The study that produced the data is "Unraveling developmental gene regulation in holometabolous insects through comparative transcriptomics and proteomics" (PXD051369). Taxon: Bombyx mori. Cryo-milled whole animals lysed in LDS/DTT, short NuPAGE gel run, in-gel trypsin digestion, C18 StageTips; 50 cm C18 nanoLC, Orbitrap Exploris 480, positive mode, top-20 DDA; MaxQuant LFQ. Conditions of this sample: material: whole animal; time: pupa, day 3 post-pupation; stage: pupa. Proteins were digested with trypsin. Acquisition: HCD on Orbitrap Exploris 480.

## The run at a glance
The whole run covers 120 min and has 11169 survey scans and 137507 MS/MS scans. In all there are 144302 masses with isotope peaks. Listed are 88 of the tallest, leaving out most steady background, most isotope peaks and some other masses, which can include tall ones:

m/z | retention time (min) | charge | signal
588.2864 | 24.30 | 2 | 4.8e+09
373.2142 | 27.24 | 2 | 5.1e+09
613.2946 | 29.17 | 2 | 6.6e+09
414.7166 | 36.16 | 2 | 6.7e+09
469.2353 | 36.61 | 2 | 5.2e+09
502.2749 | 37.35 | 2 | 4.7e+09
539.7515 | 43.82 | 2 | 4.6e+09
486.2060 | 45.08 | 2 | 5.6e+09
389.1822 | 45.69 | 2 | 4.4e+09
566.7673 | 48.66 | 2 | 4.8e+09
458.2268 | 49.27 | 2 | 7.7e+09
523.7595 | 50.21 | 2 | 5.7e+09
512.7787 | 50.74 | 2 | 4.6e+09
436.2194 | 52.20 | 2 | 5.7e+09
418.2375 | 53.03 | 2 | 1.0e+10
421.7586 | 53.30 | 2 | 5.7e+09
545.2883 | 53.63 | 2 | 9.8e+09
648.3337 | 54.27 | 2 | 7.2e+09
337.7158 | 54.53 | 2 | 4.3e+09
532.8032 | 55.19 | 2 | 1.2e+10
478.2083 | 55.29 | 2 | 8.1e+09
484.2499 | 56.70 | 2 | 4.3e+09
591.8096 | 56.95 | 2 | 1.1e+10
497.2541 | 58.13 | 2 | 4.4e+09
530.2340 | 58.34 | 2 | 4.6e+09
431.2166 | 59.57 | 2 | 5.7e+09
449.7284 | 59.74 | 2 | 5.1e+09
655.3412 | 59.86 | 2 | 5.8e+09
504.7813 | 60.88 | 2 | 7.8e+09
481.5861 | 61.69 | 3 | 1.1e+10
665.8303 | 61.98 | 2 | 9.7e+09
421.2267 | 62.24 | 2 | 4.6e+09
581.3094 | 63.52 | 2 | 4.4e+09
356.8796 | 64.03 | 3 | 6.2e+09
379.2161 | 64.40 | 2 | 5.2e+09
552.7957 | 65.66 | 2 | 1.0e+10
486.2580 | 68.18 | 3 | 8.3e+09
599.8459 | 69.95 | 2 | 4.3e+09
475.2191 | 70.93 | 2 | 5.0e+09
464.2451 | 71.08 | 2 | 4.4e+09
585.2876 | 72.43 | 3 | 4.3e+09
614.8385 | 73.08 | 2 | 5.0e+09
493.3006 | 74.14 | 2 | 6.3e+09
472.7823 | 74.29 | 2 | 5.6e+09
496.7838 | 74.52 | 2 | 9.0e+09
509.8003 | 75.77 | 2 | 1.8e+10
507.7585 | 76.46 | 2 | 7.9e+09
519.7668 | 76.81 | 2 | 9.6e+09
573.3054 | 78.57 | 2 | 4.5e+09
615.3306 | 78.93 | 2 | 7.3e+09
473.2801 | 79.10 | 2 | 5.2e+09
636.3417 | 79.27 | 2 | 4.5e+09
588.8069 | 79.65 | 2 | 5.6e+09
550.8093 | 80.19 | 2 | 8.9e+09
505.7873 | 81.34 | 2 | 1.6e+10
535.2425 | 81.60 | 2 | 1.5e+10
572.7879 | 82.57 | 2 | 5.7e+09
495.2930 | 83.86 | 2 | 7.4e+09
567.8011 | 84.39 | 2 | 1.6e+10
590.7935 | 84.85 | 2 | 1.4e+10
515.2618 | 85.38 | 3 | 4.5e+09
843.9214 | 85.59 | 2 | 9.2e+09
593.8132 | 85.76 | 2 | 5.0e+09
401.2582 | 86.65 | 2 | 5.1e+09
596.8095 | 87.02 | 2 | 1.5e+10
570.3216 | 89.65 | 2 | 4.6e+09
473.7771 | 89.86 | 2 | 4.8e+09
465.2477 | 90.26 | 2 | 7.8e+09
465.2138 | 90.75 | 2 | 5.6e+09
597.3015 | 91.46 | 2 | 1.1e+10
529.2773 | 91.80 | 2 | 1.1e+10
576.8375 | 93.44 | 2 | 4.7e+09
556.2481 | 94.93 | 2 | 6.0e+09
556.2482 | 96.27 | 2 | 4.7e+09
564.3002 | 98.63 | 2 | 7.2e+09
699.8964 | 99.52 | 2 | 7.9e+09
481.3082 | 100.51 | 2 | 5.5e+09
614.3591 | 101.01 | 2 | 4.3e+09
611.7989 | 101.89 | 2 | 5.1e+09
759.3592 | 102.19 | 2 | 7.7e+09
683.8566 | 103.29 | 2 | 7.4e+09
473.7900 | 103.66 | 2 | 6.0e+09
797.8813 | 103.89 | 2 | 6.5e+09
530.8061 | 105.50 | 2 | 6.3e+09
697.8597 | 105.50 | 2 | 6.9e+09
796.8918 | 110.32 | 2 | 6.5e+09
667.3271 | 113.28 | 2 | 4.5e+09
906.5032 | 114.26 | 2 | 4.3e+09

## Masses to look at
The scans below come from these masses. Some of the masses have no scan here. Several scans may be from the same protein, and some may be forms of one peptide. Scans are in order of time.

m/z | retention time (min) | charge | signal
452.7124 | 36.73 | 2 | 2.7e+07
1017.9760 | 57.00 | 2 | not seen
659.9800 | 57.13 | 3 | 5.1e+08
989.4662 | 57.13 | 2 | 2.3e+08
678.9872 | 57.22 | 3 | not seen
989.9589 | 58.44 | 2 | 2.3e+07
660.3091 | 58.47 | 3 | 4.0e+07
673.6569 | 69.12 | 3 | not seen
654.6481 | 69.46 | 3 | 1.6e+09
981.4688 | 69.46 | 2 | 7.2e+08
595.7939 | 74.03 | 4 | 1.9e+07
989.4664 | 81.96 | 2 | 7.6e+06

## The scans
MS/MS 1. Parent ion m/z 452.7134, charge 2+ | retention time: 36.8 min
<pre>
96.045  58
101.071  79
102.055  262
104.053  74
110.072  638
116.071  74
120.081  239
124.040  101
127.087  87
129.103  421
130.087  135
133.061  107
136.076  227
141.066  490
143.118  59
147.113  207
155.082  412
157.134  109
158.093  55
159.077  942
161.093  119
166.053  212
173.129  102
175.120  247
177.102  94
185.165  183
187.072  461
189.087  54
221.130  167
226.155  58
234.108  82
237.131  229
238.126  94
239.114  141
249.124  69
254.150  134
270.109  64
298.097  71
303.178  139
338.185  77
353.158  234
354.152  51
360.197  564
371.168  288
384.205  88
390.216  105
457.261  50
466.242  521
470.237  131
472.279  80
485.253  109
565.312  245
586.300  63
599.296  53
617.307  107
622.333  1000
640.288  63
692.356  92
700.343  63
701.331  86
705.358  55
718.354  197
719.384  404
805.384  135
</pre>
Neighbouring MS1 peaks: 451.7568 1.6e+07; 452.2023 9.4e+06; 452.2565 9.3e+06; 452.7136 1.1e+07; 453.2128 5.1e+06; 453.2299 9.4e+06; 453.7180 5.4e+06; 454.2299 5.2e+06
Explained peaks:
133.061 → y1
234.108 → y2
371.168 → y3
470.237 → y4
617.307 → y5
718.354 → y6
187.072 → b2
353.158 → y3-H2O
599.296 → y5-H2O
700.343 → y6-H2O
701.331 → y6-NH3
270.109 → b3-H2O
159.077 → a2
338.185 → int VHT
384.205 → int FVH
485.253 → int TFVH
102.055 → immonium E
110.072 → immonium H
120.081 → immonium F
Shortlist: {"GETFVHTN": "near certain"}

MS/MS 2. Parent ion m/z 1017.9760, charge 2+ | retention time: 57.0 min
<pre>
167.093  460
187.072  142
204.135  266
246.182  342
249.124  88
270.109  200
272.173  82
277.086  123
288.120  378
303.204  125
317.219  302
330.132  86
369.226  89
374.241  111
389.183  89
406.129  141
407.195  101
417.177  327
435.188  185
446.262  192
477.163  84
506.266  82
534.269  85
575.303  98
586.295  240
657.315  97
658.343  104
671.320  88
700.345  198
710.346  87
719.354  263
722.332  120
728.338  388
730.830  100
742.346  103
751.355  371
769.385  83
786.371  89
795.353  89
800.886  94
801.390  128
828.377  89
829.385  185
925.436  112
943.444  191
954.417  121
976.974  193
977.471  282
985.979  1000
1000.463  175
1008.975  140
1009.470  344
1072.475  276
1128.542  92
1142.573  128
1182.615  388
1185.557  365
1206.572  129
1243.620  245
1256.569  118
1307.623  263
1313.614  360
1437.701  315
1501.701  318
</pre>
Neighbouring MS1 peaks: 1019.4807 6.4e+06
Explained peaks:
246.182 → y2
317.219 → y3
446.262 → y4
575.303 → y5
1206.572 → y10
1307.623 → y11
1501.701 → y12
751.355 → y12++
800.886 → y13++
187.072 → b2
288.120 → b3
435.188 → b4
728.338 → b6
829.385 → b7
1072.475 → b9
1185.557 → b10
1313.614 → b11
657.315 → b11++
730.830 → b12++
795.353 → b13++
658.343 → y6-CH4SO
1142.573 → y10-CH4SO
1243.620 → y11-CH4SO
1437.701 → y12-CH4SO
719.354 → y12-CH4SO++
742.346 → y12-H2O++
270.109 → b3-H2O
417.177 → b4-H2O
407.195 → a4
700.345 → a6
801.390 → a7
985.979 → parent-CH4SO++
1008.975 → parent-H2O++
1009.470 → parent-NH3++
249.124 → int TF
277.086 → int M[+15.9949]E
330.132 → int EEA
406.129 → int M[+15.9949]EE
477.163 → int M[+15.9949]EEA
Shortlist: {"GETFVH[+57.0215]TNELQM[+15.9949]EEAVK": "very likely"}

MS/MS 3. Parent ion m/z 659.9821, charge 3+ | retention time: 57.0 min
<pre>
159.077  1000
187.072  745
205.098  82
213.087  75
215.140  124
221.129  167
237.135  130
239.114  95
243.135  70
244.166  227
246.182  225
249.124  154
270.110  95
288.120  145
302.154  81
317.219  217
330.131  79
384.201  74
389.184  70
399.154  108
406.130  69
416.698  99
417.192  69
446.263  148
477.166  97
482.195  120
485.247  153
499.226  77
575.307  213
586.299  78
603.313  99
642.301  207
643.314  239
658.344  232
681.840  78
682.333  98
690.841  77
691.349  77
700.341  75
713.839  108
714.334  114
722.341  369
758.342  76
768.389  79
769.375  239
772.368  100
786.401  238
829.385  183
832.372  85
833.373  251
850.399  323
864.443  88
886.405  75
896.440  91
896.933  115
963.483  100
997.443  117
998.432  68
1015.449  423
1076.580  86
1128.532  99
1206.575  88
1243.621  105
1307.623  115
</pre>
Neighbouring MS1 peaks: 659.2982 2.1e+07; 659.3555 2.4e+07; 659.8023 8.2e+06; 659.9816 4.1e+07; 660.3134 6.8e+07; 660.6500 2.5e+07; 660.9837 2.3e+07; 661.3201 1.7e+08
Compared with scan 2, the neutral mass is about 57.01 Da lighter. The peaks in common include that scan's b2, b3, y2, y3, y4, y5, y10 and y11. Shifted by that mass: scan 2's b7 to 772.368, b9 to 1015.449, b10 to 1128.532.
Explained peaks:
246.182 → y2
317.219 → y3
446.263 → y4
575.307 → y5
722.341 → y6
850.399 → y7
963.483 → y8
1206.575 → y10
1307.623 → y11
896.440 → y15++
187.072 → b2
288.120 → b3
772.368 → b7
886.405 → b8
1015.449 → b9
1128.532 → b10
658.344 → y6-CH4SO
786.401 → y7-CH4SO
833.373 → y7-NH3
416.698 → y7-H2O++
417.192 → y7-NH3++
1243.621 → y11-CH4SO
713.839 → y12-H2O++
714.334 → y12-NH3++
270.110 → b3-H2O
997.443 → b9-H2O
998.432 → b9-NH3
499.226 → b9-H2O++
159.077 → a2
215.140 → int EL-CO
221.129 → int TF-CO
237.135 → int VH
239.114 → int HT
243.135 → int EL
249.124 → int TF
330.131 → int EEA
384.201 → int FVH
389.184 → int LQM[+15.9949]
406.130 → int M[+15.9949]EE
477.166 → int M[+15.9949]EEA
Shortlist: {"GETFVHTNELQM[+15.9949]EEAVK": "near certain"}

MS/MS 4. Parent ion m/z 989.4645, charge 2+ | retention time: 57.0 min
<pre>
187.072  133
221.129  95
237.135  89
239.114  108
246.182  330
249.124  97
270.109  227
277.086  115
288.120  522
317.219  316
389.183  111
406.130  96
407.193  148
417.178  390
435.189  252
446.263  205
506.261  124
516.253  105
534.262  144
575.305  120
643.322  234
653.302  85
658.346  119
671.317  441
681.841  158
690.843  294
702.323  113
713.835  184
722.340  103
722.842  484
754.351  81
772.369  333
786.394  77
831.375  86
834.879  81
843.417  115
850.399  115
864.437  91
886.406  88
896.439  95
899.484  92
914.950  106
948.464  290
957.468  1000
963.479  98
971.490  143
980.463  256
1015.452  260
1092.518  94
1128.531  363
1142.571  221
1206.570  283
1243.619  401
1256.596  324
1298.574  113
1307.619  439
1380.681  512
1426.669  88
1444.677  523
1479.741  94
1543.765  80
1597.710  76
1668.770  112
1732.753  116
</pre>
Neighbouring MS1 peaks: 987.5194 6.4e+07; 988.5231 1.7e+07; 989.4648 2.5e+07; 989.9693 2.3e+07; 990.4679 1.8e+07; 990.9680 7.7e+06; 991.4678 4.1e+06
The same neutral mass as scan 3, in a different charge state and at about the same time. The peaks in common include that scan's y4, y5, y6, y7, y8, y10, y11 and y15++.
Explained peaks:
246.182 → y2
317.219 → y3
446.263 → y4
575.305 → y5
722.340 → y6
850.399 → y7
963.479 → y8
1092.518 → y9
1206.570 → y10
1307.619 → y11
1444.677 → y12
722.842 → y12++
896.439 → y15++
187.072 → b2
288.120 → b3
435.189 → b4
534.262 → b5
671.317 → b6
772.369 → b7
886.406 → b8
1015.452 → b9
1128.531 → b10
1256.596 → b11
702.323 → b12++
1732.753 → b15
658.346 → y6-CH4SO
899.484 → y8-CH4SO
1142.571 → y10-CH4SO
1243.619 → y11-CH4SO
1380.681 → y12-CH4SO
1426.669 → y12-H2O
690.843 → y12-CH4SO++
713.835 → y12-H2O++
1479.741 → y13-CH4SO
864.437 → y15-CH4SO++
270.109 → b3-H2O
417.178 → b4-H2O
653.302 → b6-H2O
754.351 → b7-H2O
1597.710 → b14-CH4SO
407.193 → a4
506.261 → a5
643.322 → a6
957.468 → parent-CH4SO++
980.463 → parent-H2O++
221.129 → int TF-CO
237.135 → int VH
239.114 → int HT
249.124 → int TF
277.086 → int M[+15.9949]E
389.183 → int LQM[+15.9949]
406.130 → int M[+15.9949]EE
Shortlist: {"GETFVHTNELQM[+15.9949]EEAVK": "near certain"}

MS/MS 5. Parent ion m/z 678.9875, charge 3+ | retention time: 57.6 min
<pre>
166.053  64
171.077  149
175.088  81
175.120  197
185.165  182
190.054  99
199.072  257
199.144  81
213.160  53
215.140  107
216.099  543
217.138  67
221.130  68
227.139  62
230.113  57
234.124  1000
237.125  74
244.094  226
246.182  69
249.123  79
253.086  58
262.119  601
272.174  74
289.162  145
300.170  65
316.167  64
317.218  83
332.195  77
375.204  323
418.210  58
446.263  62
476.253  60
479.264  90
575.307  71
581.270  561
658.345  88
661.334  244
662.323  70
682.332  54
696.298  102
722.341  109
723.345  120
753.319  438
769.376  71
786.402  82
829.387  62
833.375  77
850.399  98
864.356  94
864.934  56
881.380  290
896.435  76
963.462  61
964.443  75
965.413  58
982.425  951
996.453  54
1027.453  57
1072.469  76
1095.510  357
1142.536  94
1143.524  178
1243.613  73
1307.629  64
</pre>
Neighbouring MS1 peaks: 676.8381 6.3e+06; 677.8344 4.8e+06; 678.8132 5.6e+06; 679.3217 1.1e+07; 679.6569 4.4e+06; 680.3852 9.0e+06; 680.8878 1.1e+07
The same neutral mass as scan 2, in a different charge state. A modification may sit on another residue here, which would move the fragments between the two sites. Shared peaks include that scan's b7, b9, y2, y3, y4, y5 and y11.
Explained peaks:
246.182 → y2
317.218 → y3
446.263 → y4
575.307 → y5
722.341 → y6
850.399 → y7
1307.629 → y11
896.435 → y15++
244.094 → b2
829.387 → b7
1072.469 → b9
658.345 → y6-CH4SO
786.402 → y7-CH4SO
833.375 → y7-NH3
1243.613 → y11-CH4SO
216.099 → a2
Shortlist: {"[+57.0215]-GETFVHTNELQM[+15.9949]EEAVK": "likely", "GE[+57.0215]TFVHTNELQM[+15.9949]EEAVK": "long shot"}
These differ only in where the modification sits.

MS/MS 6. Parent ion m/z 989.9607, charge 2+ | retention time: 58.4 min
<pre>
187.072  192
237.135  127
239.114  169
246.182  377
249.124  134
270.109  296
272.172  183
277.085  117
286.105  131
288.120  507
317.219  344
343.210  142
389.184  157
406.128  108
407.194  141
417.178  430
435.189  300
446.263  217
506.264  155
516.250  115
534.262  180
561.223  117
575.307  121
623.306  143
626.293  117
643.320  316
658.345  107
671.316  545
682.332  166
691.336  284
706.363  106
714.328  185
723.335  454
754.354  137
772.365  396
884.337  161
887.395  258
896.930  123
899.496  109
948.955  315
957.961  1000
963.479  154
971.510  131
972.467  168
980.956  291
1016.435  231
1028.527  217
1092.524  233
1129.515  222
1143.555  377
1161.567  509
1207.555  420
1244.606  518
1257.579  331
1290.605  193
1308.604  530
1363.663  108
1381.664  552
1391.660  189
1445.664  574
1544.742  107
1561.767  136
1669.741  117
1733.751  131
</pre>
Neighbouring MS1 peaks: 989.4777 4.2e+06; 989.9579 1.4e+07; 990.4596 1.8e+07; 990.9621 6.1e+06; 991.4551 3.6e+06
Against scan 3, this peptide measures about 0.98 Da heavier. The peaks in common include that scan's b2, b3, b7, y2, y3, y4, y5 and y8. Shifted by that mass: scan 3's b8 to 887.395, b9 to 1016.435, b10 to 1129.515, y10 to 1207.555, y11 to 1308.604.
Explained peaks:
246.182 → y2
317.219 → y3
446.263 → y4
575.307 → y5
963.479 → y8
1092.524 → y9
1207.555 → y10
1308.604 → y11
1445.664 → y12
723.335 → y12++
1544.742 → y13
896.930 → y15++
187.072 → b2
288.120 → b3
435.189 → b4
534.262 → b5
671.316 → b6
772.365 → b7
887.395 → b8
1016.435 → b9
1129.515 → b10
1257.579 → b11
1733.751 → b15
658.345 → y6-CH4SO
1028.527 → y9-CH4SO
1143.555 → y10-CH4SO
1244.606 → y11-CH4SO
1381.664 → y12-CH4SO
691.336 → y12-CH4SO++
714.328 → y12-H2O++
270.109 → b3-H2O
417.178 → b4-H2O
516.250 → b5-H2O
754.354 → b7-H2O
1669.741 → b15-CH4SO
407.194 → a4
506.264 → a5
643.320 → a6
957.961 → parent-CH4SO++
980.956 → parent-H2O++
237.135 → int VH
239.114 → int HT
249.124 → int TF
277.085 → int M[+15.9949]E
389.184 → int LQM[+15.9949]
406.128 → int M[+15.9949]EE
Shortlist: {"GETFVHTN[+0.9840]ELQM[+15.9949]EEAVK": "near certain"}

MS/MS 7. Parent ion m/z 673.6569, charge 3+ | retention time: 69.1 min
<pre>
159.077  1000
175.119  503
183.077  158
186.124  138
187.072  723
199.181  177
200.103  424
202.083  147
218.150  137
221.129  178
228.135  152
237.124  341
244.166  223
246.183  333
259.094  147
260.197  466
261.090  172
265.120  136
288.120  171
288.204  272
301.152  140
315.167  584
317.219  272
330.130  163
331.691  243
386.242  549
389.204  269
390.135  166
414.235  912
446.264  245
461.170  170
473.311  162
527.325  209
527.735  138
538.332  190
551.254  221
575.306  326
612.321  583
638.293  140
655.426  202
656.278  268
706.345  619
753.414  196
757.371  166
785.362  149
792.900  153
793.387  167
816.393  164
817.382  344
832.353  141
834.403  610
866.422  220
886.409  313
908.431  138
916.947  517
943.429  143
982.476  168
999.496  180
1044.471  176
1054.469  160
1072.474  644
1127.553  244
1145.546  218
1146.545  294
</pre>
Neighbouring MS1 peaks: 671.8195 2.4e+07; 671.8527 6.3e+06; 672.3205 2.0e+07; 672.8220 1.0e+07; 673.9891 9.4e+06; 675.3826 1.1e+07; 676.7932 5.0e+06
Compared with scan 2, the neutral mass is about 15.99 Da lighter. Shared peaks include scan 2's b2, b3, b9, y2, y3, y4 and y5. Shifted by that mass, divided by the ion's charge: scan 2's y13++ to 792.900.
Explained peaks:
246.183 → y2
317.219 → y3
446.264 → y4
575.306 → y5
706.345 → y6
834.403 → y7
792.900 → y13++
866.422 → y14++
916.947 → y15++
187.072 → b2
288.120 → b3
943.429 → b8
1072.474 → b9
816.393 → y7-H2O
817.382 → y7-NH3
908.431 → y15-NH3++
1054.469 → b9-H2O
527.735 → b9-H2O++
159.077 → a2
330.130 → int EEA
390.135 → int MEE
461.170 → int MEEA
Shortlist: {"GETFVH[+57.0215]TNELQMEEAVK": "toss-up", "GETFVHTNE[+57.0215]LQMEEAVK": "long shot"}
These differ only in where the modification sits.

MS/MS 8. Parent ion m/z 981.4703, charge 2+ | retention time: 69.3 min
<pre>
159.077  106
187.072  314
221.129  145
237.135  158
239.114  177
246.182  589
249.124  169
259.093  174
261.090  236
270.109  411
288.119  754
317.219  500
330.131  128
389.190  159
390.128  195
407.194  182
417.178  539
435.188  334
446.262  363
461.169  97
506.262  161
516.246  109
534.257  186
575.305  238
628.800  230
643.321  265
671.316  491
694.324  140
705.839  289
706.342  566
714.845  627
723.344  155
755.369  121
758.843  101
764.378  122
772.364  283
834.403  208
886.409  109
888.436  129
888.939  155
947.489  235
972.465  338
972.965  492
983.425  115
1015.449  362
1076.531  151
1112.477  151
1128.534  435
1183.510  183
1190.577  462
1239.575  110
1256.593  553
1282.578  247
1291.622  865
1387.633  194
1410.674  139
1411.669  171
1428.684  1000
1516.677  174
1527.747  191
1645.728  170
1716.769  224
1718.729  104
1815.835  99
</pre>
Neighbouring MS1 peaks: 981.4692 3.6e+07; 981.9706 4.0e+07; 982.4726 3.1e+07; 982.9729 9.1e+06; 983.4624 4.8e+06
Relative to scan 4, the neutral mass is about 15.99 Da lighter. Recurring here: scan 4's b8, b9, b10, b11, y2, y3, y4 and y5. Moved by the same mass, divided by the ion's charge: that scan's b12++ to 694.324, b15 to 1716.769, y6 to 706.342, y7 to 834.403, y8 to 947.489.
Explained peaks:
246.182 → y2
317.219 → y3
446.262 → y4
575.305 → y5
706.342 → y6
834.403 → y7
947.489 → y8
1076.531 → y9
1190.577 → y10
1291.622 → y11
1428.684 → y12
714.845 → y12++
1527.747 → y13
764.378 → y13++
888.436 → y15++
187.072 → b2
288.119 → b3
435.188 → b4
534.257 → b5
671.316 → b6
772.364 → b7
886.409 → b8
1015.449 → b9
1128.534 → b10
1256.593 → b11
628.800 → b11++
1387.633 → b12
694.324 → b12++
1516.677 → b13
758.843 → b13++
1645.728 → b14
1716.769 → b15
1815.835 → b16
1410.674 → y12-H2O
705.839 → y12-H2O++
755.369 → y13-H2O++
270.109 → b3-H2O
417.178 → b4-H2O
516.246 → b5-H2O
1239.575 → b11-NH3
159.077 → a2
407.194 → a4
506.262 → a5
643.321 → a6
972.465 → parent-H2O++
972.965 → parent-NH3++
221.129 → int TF-CO
237.135 → int VH
239.114 → int HT
249.124 → int TF
259.093 → int EE
261.090 → int ME
330.131 → int EEA
461.169 → int MEEA
888.939 → y15++ isotope
1411.669 → y12-H2O isotope
Shortlist: {"GETFVHTNELQMEEAVK": "near certain"}

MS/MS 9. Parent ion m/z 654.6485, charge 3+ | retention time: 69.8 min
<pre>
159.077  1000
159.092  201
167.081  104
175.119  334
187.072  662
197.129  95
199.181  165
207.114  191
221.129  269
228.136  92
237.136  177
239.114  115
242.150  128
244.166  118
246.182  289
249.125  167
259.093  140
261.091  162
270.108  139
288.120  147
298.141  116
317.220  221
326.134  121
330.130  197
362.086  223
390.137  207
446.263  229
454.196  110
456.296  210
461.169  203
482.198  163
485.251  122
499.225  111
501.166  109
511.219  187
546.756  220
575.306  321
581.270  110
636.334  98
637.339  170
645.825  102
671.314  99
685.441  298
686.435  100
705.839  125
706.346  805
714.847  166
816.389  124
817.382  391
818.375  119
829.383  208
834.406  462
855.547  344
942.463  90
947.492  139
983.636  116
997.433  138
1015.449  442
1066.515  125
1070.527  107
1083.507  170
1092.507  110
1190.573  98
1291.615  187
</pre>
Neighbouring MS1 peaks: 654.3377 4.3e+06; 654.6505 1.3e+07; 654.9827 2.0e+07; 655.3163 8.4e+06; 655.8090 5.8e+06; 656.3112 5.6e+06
Same neutral mass as scan 8, in a different charge state. The peaks in common include scan 8's y4, y5, y6, y7, y8, y10, y11 and y12++.
Explained peaks:
246.182 → y2
317.220 → y3
446.263 → y4
575.306 → y5
706.346 → y6
834.406 → y7
947.492 → y8
1190.573 → y10
1291.615 → y11
714.847 → y12++
187.072 → b2
288.120 → b3
671.314 → b6
1015.449 → b9
816.389 → y7-H2O
817.382 → y7-NH3
705.839 → y12-H2O++
270.108 → b3-H2O
997.433 → b9-H2O
499.225 → b9-H2O++
159.077 → a2
221.129 → int TF-CO
237.136 → int VH
239.114 → int HT
242.150 → int LQ
249.125 → int TF
259.093 → int EE
261.091 → int ME
330.130 → int EEA
390.137 → int MEE
461.169 → int MEEA
482.198 → int HTNE
485.251 → int TFVH
Shortlist: {"GETFVHTNELQMEEAVK": "near certain"}

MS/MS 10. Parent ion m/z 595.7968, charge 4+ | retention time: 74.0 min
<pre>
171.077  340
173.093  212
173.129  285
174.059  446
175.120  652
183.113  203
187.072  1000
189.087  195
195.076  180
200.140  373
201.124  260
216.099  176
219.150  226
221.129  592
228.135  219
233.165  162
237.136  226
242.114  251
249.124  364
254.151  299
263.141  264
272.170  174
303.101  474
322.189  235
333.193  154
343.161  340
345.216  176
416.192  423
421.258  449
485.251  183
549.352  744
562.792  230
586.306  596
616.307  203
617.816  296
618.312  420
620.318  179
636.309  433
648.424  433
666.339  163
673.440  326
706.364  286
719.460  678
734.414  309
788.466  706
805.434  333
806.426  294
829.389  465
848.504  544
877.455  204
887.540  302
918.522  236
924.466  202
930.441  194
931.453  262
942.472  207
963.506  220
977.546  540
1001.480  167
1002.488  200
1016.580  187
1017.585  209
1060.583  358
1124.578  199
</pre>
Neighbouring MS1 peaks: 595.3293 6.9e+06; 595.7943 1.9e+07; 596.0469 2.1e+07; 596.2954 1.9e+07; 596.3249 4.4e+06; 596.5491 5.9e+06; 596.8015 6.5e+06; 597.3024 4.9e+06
Compared with scan 3, the neutral mass is about 402.23 Da heavier. The peaks in common include that scan's b2. Moved by the same mass: that scan's y2 to 648.424 (y5 here), y3 to 719.460 (y6 here), y4 to 848.504 (y7 here), y5 to 977.546 (y8 here), y6 to 1124.578 (y9 here).
Explained peaks:
175.120 → y1
322.189 → y2
421.258 → y3
549.352 → y4
648.424 → y5
719.460 → y6
848.504 → y7
977.546 → y8
1124.578 → y9
562.792 → y9++
616.307 → y15+++
187.072 → b2
1060.583 → y9-CH4SO
617.816 → y10-H2O++
618.312 → y10-NH3++
485.251 → int TFVH
Shortlist: {"GETFVHTNELQM[+15.9949]EEAVKVFR": "near certain"}
Looks chimeric with: ATVLVSLEETK (2+), giving b2 173.093, y6 706.364, y7 805.434, y8 918.522, y9 1017.585

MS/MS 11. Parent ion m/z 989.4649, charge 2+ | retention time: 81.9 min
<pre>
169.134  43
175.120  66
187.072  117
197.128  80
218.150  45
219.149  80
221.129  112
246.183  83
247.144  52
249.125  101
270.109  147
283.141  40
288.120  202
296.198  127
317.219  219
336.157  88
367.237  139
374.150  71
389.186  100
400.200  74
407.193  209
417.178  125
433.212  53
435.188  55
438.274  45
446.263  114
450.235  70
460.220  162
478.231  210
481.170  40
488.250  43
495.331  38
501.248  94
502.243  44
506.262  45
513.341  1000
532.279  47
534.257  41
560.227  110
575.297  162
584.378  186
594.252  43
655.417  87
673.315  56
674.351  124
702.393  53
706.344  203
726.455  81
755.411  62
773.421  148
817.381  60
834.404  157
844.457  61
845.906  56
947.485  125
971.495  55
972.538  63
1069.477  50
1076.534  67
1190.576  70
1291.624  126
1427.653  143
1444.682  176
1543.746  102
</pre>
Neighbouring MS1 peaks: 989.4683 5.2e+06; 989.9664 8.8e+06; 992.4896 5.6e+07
Same precursor as scan 4, but 25 min later. A modification may sit on another residue here, which would move the fragments between the two sites. The peaks in common include scan 4's b2, b3, b4, b5, y2, y3, y4 and y12.
Explained peaks:
246.183 → y2
317.219 → y3
446.263 → y4
706.344 → y6
834.404 → y7
947.485 → y8
1076.534 → y9
1190.576 → y10
1291.624 → y11
1444.682 → y12
1543.746 → y13
845.906 → y14++
187.072 → b2
288.120 → b3
435.188 → b4
534.257 → b5
817.381 → y7-NH3
1427.653 → y12-NH3
270.109 → b3-H2O
417.178 → b4-H2O
407.193 → a4
506.262 → a5
400.200 → int FVH[+15.9949]
501.248 → int TFVH[+15.9949]
Shortlist: {"GETFVH[+15.9949]TNELQMEEAVK": "near certain"}

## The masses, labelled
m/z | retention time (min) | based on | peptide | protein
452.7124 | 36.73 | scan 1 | GETFVHTN | SP1
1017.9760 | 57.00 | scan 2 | GETFVH[+57.0215]TNELQM[+15.9949]EEAVK | SP1
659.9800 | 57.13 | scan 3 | GETFVHTNELQM[+15.9949]EEAVK | SP1
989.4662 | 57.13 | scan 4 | GETFVHTNELQM[+15.9949]EEAVK | SP1
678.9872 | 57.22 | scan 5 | [+57.0215]-GETFVHTNELQM[+15.9949]EEAVK (uncertain) | SP1, if the peptide is right
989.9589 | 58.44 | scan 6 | GETFVHTN[+0.9840]ELQM[+15.9949]EEAVK | SP1
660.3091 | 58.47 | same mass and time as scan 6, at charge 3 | GETFVHTN[+0.9840]ELQM[+15.9949]EEAVK | SP1
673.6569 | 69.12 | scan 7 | GETFVH[+57.0215]TNELQMEEAVK (uncertain) | SP1, if the peptide is right
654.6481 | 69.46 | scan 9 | GETFVHTNELQMEEAVK | SP1
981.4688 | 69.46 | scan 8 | GETFVHTNELQMEEAVK | SP1
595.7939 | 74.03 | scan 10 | GETFVHTNELQM[+15.9949]EEAVKVFR | SP1
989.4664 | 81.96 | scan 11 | GETFVH[+15.9949]TNELQMEEAVK | SP1

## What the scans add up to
- Scans 1, 2, 3, 4, 6, 8, 9, 10 and 11: 3 peptides of Sex-specific storage-protein 1 (SP1, P09179). These scans cover residues 97-116 of its 747 residues. Scans 5 and 7 may belong here too.